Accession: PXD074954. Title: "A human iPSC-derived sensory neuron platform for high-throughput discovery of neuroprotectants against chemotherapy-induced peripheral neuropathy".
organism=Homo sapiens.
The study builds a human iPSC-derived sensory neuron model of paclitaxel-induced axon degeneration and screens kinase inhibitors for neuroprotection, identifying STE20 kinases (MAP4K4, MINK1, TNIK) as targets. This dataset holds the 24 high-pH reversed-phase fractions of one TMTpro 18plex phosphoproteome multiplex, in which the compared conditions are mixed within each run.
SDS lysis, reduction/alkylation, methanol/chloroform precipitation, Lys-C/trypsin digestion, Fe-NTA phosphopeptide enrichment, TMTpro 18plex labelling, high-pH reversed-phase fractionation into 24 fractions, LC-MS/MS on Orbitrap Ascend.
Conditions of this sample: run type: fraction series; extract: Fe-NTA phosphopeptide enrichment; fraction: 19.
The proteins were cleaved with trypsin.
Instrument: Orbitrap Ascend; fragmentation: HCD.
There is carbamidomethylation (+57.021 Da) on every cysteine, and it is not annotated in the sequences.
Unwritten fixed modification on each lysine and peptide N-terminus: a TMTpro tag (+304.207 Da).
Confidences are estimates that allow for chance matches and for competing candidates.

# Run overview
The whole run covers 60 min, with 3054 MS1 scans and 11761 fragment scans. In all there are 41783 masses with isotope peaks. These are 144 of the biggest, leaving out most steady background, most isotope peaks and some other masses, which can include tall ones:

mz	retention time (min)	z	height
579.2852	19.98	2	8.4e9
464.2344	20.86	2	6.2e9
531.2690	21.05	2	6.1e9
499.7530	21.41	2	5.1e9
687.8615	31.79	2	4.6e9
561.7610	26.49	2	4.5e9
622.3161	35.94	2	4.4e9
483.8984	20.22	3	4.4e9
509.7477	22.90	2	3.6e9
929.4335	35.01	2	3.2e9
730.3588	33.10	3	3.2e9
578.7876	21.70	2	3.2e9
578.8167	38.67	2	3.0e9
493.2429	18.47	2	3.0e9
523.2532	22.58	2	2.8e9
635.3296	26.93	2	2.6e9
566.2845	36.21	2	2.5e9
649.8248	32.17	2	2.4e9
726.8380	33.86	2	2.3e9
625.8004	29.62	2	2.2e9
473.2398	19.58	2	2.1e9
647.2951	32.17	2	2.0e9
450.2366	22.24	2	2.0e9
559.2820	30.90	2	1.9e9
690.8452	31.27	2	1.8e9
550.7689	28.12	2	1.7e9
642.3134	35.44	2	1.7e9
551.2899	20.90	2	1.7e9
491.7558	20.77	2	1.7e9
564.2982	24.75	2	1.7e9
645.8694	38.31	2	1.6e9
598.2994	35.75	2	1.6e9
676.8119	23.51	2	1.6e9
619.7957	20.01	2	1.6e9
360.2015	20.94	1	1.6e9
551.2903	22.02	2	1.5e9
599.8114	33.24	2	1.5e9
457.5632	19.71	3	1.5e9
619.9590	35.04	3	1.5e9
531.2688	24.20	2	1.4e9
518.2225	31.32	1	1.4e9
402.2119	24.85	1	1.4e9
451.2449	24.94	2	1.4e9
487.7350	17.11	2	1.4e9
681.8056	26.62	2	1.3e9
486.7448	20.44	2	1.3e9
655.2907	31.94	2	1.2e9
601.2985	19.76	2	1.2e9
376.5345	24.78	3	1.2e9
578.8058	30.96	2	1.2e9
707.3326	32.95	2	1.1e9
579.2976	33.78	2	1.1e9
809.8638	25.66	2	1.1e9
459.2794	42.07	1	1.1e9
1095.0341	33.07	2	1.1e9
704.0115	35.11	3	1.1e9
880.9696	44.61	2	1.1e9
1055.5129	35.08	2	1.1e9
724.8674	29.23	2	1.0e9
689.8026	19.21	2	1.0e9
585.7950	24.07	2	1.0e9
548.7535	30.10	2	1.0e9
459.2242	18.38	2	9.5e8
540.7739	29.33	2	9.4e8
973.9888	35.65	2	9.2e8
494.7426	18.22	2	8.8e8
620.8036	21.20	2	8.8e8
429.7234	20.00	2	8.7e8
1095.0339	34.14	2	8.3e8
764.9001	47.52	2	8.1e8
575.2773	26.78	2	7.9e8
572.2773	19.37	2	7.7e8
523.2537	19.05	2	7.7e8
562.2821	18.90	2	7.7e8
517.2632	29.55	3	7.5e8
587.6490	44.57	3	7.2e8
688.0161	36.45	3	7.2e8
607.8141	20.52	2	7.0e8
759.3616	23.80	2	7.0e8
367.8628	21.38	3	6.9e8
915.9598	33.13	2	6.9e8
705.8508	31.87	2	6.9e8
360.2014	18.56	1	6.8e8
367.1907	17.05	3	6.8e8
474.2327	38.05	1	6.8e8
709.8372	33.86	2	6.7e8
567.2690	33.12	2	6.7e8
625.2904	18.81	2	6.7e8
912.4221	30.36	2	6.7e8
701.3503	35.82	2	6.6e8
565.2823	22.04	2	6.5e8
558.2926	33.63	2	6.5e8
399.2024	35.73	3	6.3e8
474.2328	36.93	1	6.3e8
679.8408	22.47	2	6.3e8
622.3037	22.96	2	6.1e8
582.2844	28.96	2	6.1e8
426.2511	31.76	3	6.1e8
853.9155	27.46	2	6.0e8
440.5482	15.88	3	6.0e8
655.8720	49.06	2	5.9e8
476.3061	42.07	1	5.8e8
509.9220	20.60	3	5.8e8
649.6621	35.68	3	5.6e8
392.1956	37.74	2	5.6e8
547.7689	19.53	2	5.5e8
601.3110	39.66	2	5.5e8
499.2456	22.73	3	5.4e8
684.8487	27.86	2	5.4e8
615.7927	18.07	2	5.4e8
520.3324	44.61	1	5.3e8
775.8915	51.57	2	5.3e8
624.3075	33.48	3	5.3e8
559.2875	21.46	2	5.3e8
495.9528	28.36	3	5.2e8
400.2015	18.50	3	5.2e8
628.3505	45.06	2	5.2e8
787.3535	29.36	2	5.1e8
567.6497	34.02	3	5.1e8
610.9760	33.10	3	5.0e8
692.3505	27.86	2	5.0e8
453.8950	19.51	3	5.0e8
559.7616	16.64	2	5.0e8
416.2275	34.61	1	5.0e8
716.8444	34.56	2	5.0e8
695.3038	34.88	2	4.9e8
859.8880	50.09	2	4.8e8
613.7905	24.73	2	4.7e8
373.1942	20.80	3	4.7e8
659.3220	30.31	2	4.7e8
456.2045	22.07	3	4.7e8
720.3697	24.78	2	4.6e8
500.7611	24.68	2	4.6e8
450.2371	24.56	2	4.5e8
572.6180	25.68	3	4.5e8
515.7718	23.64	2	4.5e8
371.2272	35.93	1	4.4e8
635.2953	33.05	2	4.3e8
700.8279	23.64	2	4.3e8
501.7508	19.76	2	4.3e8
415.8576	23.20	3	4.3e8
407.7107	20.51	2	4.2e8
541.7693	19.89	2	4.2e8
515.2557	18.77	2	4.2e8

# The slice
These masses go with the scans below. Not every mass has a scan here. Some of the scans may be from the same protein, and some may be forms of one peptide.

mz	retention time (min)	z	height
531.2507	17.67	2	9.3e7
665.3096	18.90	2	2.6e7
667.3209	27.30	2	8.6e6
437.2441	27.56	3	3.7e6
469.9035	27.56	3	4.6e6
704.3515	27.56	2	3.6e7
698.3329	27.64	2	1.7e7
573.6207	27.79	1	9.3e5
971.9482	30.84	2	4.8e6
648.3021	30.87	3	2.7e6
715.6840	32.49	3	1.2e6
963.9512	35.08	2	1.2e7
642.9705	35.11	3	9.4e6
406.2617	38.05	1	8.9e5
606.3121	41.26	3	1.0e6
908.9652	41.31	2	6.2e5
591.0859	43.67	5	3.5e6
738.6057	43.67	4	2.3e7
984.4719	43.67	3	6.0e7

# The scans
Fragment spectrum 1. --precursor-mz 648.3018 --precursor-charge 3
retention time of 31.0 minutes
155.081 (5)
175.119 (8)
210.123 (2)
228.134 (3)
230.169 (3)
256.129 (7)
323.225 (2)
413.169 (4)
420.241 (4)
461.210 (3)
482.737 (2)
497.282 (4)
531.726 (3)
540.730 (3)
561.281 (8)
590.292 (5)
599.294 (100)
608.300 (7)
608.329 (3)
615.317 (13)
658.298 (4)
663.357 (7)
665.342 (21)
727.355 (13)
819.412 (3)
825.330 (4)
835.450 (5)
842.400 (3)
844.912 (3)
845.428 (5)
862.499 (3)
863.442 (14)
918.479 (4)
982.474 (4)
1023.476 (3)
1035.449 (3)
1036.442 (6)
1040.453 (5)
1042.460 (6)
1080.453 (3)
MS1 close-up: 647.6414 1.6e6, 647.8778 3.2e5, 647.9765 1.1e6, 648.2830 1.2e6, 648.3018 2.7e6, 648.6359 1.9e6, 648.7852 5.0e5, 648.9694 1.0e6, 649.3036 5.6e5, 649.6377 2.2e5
Candidate sequences:
- DTSGPTPGTPS[+79.9663]PAM[+15.9949]AR, probability 90%
Source protein: Proline-rich protein 36 (PRR36, Q9H6K5)
What each peak is: [(665.342, "b4"), (863.442, "b6"), (727.355, "y7-H3PO4"), (175.119, "y1"), (561.281, "y5"), (256.129, "int. GPT"), (835.450, "a6"), (845.428, "b6-H2O"), (413.169, "y7²⁺"), (825.330, "y7"), (497.282, "y5-CH4SO"), (420.241, "b1"), (982.474, "y10-H3PO4"), (531.726, "y10-H2O²⁺"), (1080.453, "y10"), (540.730, "y10²⁺")]

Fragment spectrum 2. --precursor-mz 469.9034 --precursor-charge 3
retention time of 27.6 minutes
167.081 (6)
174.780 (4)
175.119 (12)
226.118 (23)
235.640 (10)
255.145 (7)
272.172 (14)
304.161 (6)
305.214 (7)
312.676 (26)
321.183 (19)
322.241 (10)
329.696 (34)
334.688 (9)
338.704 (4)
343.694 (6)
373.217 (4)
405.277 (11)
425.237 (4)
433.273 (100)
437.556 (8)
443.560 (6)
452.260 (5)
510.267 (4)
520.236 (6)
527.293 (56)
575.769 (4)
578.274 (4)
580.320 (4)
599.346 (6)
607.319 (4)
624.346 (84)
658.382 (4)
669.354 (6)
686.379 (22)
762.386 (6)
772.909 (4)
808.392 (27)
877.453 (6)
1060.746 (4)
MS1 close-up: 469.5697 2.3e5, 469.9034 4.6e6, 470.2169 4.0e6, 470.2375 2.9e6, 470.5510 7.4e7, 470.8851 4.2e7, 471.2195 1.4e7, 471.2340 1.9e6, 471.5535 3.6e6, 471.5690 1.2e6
Candidate sequences:
- QPSS[+79.9663]PGPTPR, probability 55%
- QPS[+79.9663]SPGPTPR, probability 45%
Too few site-determining ions to place the modification firmly.
Source protein: Alpha-1-syntrophin (SNTA1, Q13424)
What each peak is (top candidate): [(433.273, "b1"), (624.346, "y6"), (527.293, "y5"), (312.676, "y6²⁺"), (686.379, "b4-H3PO4"), (272.172, "y2"), (175.119, "y1"), (405.277, "a1"), (235.640, "y4²⁺"), (305.214, "intact tag"), (255.145, "y2-NH3"), (304.161, "y6-NH3²⁺"), (877.453, "y9-H3PO4"), (599.346, "b3-H2O"), (452.260, "y4-H2O"), (373.217, "y3"), (607.319, "y6-NH3"), (510.267, "y5-NH3")]

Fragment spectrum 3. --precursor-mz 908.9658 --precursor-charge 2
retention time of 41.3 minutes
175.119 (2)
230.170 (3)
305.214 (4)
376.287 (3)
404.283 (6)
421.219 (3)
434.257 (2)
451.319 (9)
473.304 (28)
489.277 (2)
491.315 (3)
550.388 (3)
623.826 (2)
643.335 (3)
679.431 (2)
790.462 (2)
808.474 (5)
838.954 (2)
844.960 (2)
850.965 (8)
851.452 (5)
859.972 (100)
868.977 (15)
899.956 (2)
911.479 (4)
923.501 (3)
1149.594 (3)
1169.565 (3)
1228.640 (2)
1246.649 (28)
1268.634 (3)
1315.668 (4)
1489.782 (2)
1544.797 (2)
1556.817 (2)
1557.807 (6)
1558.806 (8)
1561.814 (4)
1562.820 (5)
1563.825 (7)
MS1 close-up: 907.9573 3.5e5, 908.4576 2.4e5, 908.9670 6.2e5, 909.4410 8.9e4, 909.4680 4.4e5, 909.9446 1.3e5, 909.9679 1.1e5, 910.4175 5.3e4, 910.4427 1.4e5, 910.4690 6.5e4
Candidate sequences:
- VS[+79.9663]PPEDEEVK, probability 99%
Source protein: SURP and G-patch domain-containing protein 1 (SUGP1, Q8IWZ8)
What each peak is: [(859.972, "precursor-H3PO4²⁺"), (1246.649, "y8"), (473.304, "b2-H3PO4"), (451.319, "y1"), (404.283, "b1"), (808.474, "y4"), (1315.668, "y9-H3PO4"), (305.214, "intact tag"), (911.479, "b6-H3PO4"), (1149.594, "y7"), (1169.565, "b8-H3PO4"), (376.287, "a1"), (550.388, "y2"), (1268.634, "b9-H3PO4"), (923.501, "y5"), (1228.640, "y8-H2O"), (679.431, "y3"), (899.956, "precursor-H2O²⁺"), (623.826, "y8²⁺"), (790.462, "y4-H2O")]

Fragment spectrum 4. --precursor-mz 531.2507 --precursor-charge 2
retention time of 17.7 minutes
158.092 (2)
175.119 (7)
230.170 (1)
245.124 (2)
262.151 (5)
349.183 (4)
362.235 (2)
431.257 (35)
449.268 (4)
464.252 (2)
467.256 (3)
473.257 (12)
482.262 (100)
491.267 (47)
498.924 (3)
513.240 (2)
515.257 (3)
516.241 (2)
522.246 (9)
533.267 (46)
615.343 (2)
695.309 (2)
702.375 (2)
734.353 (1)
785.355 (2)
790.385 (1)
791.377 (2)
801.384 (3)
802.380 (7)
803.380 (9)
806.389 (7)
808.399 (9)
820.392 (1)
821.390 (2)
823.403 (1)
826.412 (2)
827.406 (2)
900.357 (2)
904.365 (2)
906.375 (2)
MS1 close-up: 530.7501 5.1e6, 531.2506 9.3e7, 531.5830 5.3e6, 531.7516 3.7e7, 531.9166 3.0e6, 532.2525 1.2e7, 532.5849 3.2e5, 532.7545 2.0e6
Candidate sequences:
- GS[+79.9663]PSSSR, probability 99%
Source protein: Ubiquitin carboxyl-terminal hydrolase 32 (USP32, Q8NFA0) (or a close relative)
What each peak is: [(482.262, "precursor-H3PO4²⁺"), (533.267, "y5"), (431.257, "b2-H3PO4"), (522.246, "precursor-H2O²⁺"), (175.119, "y1"), (262.151, "y2"), (349.183, "y3"), (515.257, "y5-H2O"), (158.092, "y1-NH3"), (695.309, "b4-H2O"), (516.241, "y5-NH3"), (245.124, "y2-NH3"), (362.235, "b1"), (615.343, "b4-H3PO4"), (702.375, "b5-H3PO4")]

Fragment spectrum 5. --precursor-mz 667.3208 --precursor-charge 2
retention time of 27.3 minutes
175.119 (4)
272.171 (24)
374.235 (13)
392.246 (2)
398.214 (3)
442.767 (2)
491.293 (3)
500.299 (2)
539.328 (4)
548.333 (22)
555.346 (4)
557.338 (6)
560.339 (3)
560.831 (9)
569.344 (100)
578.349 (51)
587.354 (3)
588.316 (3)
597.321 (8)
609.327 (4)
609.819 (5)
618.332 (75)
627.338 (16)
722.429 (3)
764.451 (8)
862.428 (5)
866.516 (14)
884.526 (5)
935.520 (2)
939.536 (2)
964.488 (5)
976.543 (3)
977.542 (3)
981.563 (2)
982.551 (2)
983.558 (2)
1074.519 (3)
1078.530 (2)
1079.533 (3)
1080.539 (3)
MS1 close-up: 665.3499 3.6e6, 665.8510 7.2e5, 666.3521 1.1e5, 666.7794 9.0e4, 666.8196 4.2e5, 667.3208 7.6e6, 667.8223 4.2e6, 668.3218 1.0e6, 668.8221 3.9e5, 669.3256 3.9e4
Candidate sequences:
- S[+79.9663]PIRGS[+79.9663]PR, probability 99%
Source protein: Nuclear receptor coactivator 5 (NCOA5, Q9HCD5)
What each peak is: [(618.332, "precursor-H3PO4²⁺"), (272.171, "y2"), (764.451, "y7-H3PO4"), (862.428, "y7"), (964.488, "b6-H3PO4"), (175.119, "y1"), (398.214, "y4-H3PO4")]

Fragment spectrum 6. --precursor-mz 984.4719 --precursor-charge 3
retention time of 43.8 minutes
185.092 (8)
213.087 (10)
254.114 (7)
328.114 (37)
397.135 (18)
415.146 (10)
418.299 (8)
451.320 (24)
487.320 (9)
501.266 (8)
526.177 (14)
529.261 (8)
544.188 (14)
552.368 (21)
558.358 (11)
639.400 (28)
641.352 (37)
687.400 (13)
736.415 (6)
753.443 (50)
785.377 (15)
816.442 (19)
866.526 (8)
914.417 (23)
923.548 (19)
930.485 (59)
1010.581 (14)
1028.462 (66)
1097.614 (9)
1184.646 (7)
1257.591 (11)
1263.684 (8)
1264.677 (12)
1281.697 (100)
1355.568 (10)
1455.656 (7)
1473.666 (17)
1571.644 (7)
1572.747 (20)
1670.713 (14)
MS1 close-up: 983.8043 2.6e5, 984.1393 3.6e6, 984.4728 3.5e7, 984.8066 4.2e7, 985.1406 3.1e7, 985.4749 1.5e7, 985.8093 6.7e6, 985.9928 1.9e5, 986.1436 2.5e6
Candidate sequences:
- LS[+79.9663]AEENPDDSEVPSSSGINSTK, probability 99%
Source protein: General transcription factor 3C polypeptide 3 (GTF3C3, Q9Y5Q9)
What each peak is: [(1281.697, "y10"), (1028.462, "b6"), (930.485, "b6-H3PO4"), (753.443, "y4"), (641.352, "y10²⁺"), (328.114, "int. PDD"), (639.400, "y3"), (451.320, "y1"), (914.417, "b5"), (552.368, "y2"), (1572.747, "b12-H3PO4"), (816.442, "b5-H3PO4"), (923.548, "y6"), (1473.666, "b11-H3PO4"), (785.377, "b4"), (544.188, "int. PDDSE"), (1670.713, "b12"), (1010.581, "y7"), (687.400, "b4-H3PO4"), (1264.677, "y10-NH3"), (1257.591, "b9-H3PO4"), (558.358, "b3-H3PO4"), (415.146, "int. PDDS"), (1355.568, "b9"), (213.087, "int. PD"), (487.320, "b2-H3PO4"), (1097.614, "y8"), (866.526, "y5"), (418.299, "b1"), (529.261, "int. PSSSGI"), (1263.684, "y10-H2O"), (185.092, "int. PS"), (1184.646, "y9"), (1571.644, "b11"), (736.415, "y4-NH3")]

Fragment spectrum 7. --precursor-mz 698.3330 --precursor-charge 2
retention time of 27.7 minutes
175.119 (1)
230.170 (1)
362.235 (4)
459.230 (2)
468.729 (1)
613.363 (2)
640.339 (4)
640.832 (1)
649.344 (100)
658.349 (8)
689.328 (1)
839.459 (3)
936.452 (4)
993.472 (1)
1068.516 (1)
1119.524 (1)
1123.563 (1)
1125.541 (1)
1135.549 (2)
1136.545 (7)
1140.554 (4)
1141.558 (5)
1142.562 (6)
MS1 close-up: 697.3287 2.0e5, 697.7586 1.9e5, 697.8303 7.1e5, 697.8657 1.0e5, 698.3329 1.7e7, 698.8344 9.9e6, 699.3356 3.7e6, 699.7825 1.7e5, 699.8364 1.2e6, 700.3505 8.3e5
Candidate sequences:
- GPPGPESQS[+79.9663]R, probability 50%
- GPPGPES[+79.9663]QSR, probability 40%
Too few site-determining ions to place the modification firmly.
Source protein: Nuclear receptor coactivator 5 (NCOA5, Q9HCD5)
What each peak is (top candidate): [(649.344, "precursor-H3PO4²⁺"), (362.235, "b1"), (936.452, "y9-H3PO4"), (839.459, "b6"), (459.230, "y4-H3PO4"), (613.363, "b4"), (468.729, "y9-H3PO4²⁺"), (175.119, "y1"), (1123.563, "b9-H3PO4"), (689.328, "precursor-H2O²⁺")]

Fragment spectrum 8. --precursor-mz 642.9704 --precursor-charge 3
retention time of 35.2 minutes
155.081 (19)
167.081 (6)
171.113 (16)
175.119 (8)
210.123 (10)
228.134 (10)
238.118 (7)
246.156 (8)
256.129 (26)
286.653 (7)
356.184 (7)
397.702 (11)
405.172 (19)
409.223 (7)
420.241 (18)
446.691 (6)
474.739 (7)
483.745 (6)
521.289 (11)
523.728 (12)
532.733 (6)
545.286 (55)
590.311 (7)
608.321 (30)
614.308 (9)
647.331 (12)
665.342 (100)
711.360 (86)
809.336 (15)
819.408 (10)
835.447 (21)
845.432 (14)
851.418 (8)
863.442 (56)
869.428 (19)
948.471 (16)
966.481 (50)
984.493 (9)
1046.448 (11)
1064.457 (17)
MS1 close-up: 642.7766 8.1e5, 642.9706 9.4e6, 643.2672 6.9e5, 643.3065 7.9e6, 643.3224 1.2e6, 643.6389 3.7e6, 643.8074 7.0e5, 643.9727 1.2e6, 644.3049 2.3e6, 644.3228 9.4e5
Against scan 1, this peptide measures about 15.99 Da lighter. The peaks in common include scan 1's b1, b4, b6 and y1. Moved by the same mass, divided by the ion's charge: scan 1's y5 to 545.286, y7 to 809.336, y7²⁺ to 405.172, y10 to 1064.457, y10²⁺ to 532.733.
Candidate sequences:
- DTSGPTPGTPS[+79.9663]PAMAR, probability 99%
Source protein: Proline-rich protein 36 (PRR36, Q9H6K5)
What each peak is: [(665.342, "b4"), (711.360, "y7-H3PO4"), (863.442, "b6"), (545.286, "y5"), (966.481, "y10-H3PO4"), (608.321, "b3"), (256.129, "int. GPT"), (835.447, "a6"), (155.081, "int. GP"), (405.172, "y7²⁺"), (869.428, "y9-H3PO4"), (420.241, "b1"), (1064.457, "y10"), (809.336, "y7"), (845.432, "b6-H2O"), (523.728, "y10-H2O²⁺"), (647.331, "b4-H2O"), (521.289, "b2"), (1046.448, "y10-H2O"), (614.308, "y6-H3PO4"), (175.119, "y1"), (246.156, "y2"), (590.311, "b3-H2O"), (356.184, "y7-H3PO4²⁺"), (238.118, "int. GPT-H2O"), (483.745, "y10-H3PO4²⁺"), (532.733, "y10²⁺"), (446.691, "y8-H2O²⁺")]

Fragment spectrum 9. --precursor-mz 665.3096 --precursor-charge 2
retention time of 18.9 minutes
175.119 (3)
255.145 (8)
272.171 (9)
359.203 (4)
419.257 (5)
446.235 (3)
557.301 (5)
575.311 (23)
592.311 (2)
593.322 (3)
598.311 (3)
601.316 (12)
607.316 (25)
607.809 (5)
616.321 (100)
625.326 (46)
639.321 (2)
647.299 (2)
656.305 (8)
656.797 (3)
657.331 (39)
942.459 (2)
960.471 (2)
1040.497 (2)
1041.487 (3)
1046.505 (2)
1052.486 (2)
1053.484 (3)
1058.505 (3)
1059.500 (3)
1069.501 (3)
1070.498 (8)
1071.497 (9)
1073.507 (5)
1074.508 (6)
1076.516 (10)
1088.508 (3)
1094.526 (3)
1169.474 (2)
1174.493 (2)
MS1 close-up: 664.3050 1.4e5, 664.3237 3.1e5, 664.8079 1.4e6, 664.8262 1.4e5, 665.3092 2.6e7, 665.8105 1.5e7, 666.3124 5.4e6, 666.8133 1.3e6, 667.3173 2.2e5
Candidate sequences:
- NSS[+79.9663]PNSSPR, probability 95%
- NS[+79.9663]SPNSSPR, probability 5%
Too few site-determining ions to place the modification firmly.
Source protein: Ubiquitin carboxyl-terminal hydrolase 32 (USP32, Q8NFA0) (or a close relative)
What each peak is (top candidate): [(616.321, "precursor-H3PO4²⁺"), (657.331, "y6"), (575.311, "b3-H3PO4"), (272.171, "y2"), (656.305, "precursor-H2O²⁺"), (255.145, "y2-NH3"), (419.257, "b1"), (359.203, "y3"), (175.119, "y1"), (656.797, "precursor-NH3²⁺"), (446.235, "y4"), (639.321, "y6-H2O"), (960.471, "b7-H3PO4")]

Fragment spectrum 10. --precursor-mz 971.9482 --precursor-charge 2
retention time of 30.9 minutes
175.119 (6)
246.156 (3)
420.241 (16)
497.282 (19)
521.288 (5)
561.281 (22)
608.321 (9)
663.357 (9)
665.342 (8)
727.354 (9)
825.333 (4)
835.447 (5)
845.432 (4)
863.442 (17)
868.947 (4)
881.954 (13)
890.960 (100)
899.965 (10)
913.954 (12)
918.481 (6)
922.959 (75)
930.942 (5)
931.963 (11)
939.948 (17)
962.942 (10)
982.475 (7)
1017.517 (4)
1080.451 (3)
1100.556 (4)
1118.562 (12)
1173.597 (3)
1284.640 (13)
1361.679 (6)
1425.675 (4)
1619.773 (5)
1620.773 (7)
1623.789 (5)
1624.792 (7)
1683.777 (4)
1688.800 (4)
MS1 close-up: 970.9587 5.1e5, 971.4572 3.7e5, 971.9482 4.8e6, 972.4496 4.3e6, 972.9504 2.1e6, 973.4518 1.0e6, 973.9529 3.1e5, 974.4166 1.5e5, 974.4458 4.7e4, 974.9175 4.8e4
The same neutral mass as scan 1, at another charge and at about the same time. Shared peaks include that scan's b1, b4, b6, y1, y5, y7 and y10.
Candidate sequences:
- DTSGPTPGTPS[+79.9663]PAM[+15.9949]AR, probability 99%
Source protein: Proline-rich protein 36 (PRR36, Q9H6K5)
What each peak is: [(922.959, "precursor-H3PO4²⁺"), (561.281, "y5"), (497.282, "y5-CH4SO"), (863.442, "b6"), (939.948, "precursor-CH4SO²⁺"), (420.241, "b1"), (1284.640, "b11-H3PO4"), (1118.562, "b9"), (962.942, "precursor-H2O²⁺"), (727.354, "y7-H3PO4"), (608.321, "b3"), (665.342, "b4"), (982.475, "y10-H3PO4"), (175.119, "y1"), (521.288, "b2"), (835.447, "a6"), (1017.517, "b8"), (1100.556, "b9-H2O"), (1425.675, "y15-H3PO4"), (825.333, "y7"), (845.432, "b6-H2O"), (1080.451, "y10"), (246.156, "y2")]

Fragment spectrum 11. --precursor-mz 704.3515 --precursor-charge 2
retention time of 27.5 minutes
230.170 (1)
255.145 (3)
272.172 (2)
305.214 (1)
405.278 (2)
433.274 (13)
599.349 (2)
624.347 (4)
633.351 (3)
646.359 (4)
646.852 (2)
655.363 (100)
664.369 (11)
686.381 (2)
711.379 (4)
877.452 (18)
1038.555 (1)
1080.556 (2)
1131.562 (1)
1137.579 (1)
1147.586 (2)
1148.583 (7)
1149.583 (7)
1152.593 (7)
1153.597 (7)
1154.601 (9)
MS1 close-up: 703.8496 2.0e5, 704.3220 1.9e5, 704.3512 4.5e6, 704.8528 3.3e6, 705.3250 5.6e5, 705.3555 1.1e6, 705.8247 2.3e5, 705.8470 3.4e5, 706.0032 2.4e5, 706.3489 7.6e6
Candidate sequences:
- QPS[+79.9663]SPGPTPR, probability 85%
Source protein: Alpha-1-syntrophin (SNTA1, Q13424)
What each peak is: [(655.363, "precursor-H3PO4²⁺"), (877.452, "y9-H3PO4"), (433.274, "b1"), (711.379, "y7"), (624.347, "y6"), (255.145, "y2-NH3"), (405.278, "a1"), (686.381, "b4-H3PO4"), (599.349, "b3-H3PO4"), (272.172, "y2"), (1038.555, "b8-H3PO4"), (305.214, "intact tag")]

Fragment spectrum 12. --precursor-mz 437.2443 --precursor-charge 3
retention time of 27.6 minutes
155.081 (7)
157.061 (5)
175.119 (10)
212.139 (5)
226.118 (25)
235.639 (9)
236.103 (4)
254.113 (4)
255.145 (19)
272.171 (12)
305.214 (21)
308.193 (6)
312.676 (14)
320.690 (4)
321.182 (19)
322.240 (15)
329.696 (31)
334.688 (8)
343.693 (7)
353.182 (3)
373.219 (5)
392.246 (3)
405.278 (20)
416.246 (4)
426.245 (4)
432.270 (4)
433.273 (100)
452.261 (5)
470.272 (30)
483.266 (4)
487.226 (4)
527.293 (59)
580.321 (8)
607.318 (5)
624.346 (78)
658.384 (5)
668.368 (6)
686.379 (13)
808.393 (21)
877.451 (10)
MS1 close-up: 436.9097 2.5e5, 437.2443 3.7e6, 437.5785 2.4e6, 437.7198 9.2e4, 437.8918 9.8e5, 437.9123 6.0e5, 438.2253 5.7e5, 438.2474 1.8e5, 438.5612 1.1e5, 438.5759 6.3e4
Candidate sequences:
- QPSS[-18.0106]PGPTPR, probability 45%
- QPS[-18.0106]SPGPTPR, probability 45%
Too few site-determining ions to place the modification firmly.
Source protein: Alpha-1-syntrophin (SNTA1, Q13424)
What each peak is (top candidate): [(433.273, "b1"), (624.346, "y6"), (527.293, "y5"), (470.272, "y4"), (305.214, "intact tag"), (405.278, "a1"), (255.145, "y2-NH3"), (312.676, "y6²⁺"), (686.379, "b4"), (272.171, "y2"), (175.119, "y1"), (877.451, "y9"), (235.639, "y4²⁺"), (155.081, "int. PG"), (668.368, "b4-H2O"), (658.384, "a4"), (607.318, "y6-NH3"), (157.061, "int. SS[-18.0106]"), (452.261, "y4-H2O"), (373.219, "y3"), (254.113, "int. PSS[-18.0106]"), (236.103, "int. PSS[-18.0106]-H2O"), (353.182, "int. PGPT")]

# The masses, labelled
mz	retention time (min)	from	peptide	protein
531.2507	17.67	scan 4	GS[+79.9663]PSSSR	USP32 (or a close relative)
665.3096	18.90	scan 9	NSS[+79.9663]PNSSPR (site uncertain)	USP32 (or a close relative)
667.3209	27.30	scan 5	S[+79.9663]PIRGS[+79.9663]PR	NCOA5
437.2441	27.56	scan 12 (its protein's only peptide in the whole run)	QPSS[-18.0106]PGPTPR (site uncertain)	SNTA1 (rests on one peptide)
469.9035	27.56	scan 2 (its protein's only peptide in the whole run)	QPSS[+79.9663]PGPTPR (site uncertain)	SNTA1 (rests on one peptide)
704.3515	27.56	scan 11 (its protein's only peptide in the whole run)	QPS[+79.9663]SPGPTPR	SNTA1 (rests on one peptide)
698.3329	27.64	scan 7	GPPGPESQS[+79.9663]R (site uncertain)	NCOA5
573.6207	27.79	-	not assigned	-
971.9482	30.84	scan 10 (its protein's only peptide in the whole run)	DTSGPTPGTPS[+79.9663]PAM[+15.9949]AR	PRR36 (rests on one peptide)
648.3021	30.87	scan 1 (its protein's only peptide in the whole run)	DTSGPTPGTPS[+79.9663]PAM[+15.9949]AR	PRR36 (rests on one peptide)
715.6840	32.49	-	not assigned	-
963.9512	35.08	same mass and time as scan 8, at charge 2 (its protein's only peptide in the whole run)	DTSGPTPGTPS[+79.9663]PAMAR	PRR36 (rests on one peptide)
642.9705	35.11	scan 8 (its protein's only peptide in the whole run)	DTSGPTPGTPS[+79.9663]PAMAR	PRR36 (rests on one peptide)
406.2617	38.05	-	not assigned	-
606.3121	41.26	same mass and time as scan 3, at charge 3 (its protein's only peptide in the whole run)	VS[+79.9663]PPEDEEVK	SUGP1 (rests on one peptide)
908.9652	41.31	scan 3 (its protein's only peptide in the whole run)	VS[+79.9663]PPEDEEVK	SUGP1 (rests on one peptide)
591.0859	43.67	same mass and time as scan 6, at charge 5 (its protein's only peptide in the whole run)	LS[+79.9663]AEENPDDSEVPSSSGINSTK	GTF3C3 (rests on one peptide)
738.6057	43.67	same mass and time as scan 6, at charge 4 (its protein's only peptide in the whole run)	LS[+79.9663]AEENPDDSEVPSSSGINSTK	GTF3C3 (rests on one peptide)
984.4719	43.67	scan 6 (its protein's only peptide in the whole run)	LS[+79.9663]AEENPDDSEVPSSSGINSTK	GTF3C3 (rests on one peptide)

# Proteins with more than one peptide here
- Scans 4 and 9: 2 peptides of Ubiquitin carboxyl-terminal hydrolase 32 (USP32, Q8NFA0). These scans cover residues 1375-1381 and 1392-1400 of its 1604 residues. Each could also come from a close relative.
- Scans 5 and 7: 2 peptides of Nuclear receptor coactivator 5 (NCOA5, Q9HCD5). These scans cover residues 29-36 and 156-165 of its 579 residues.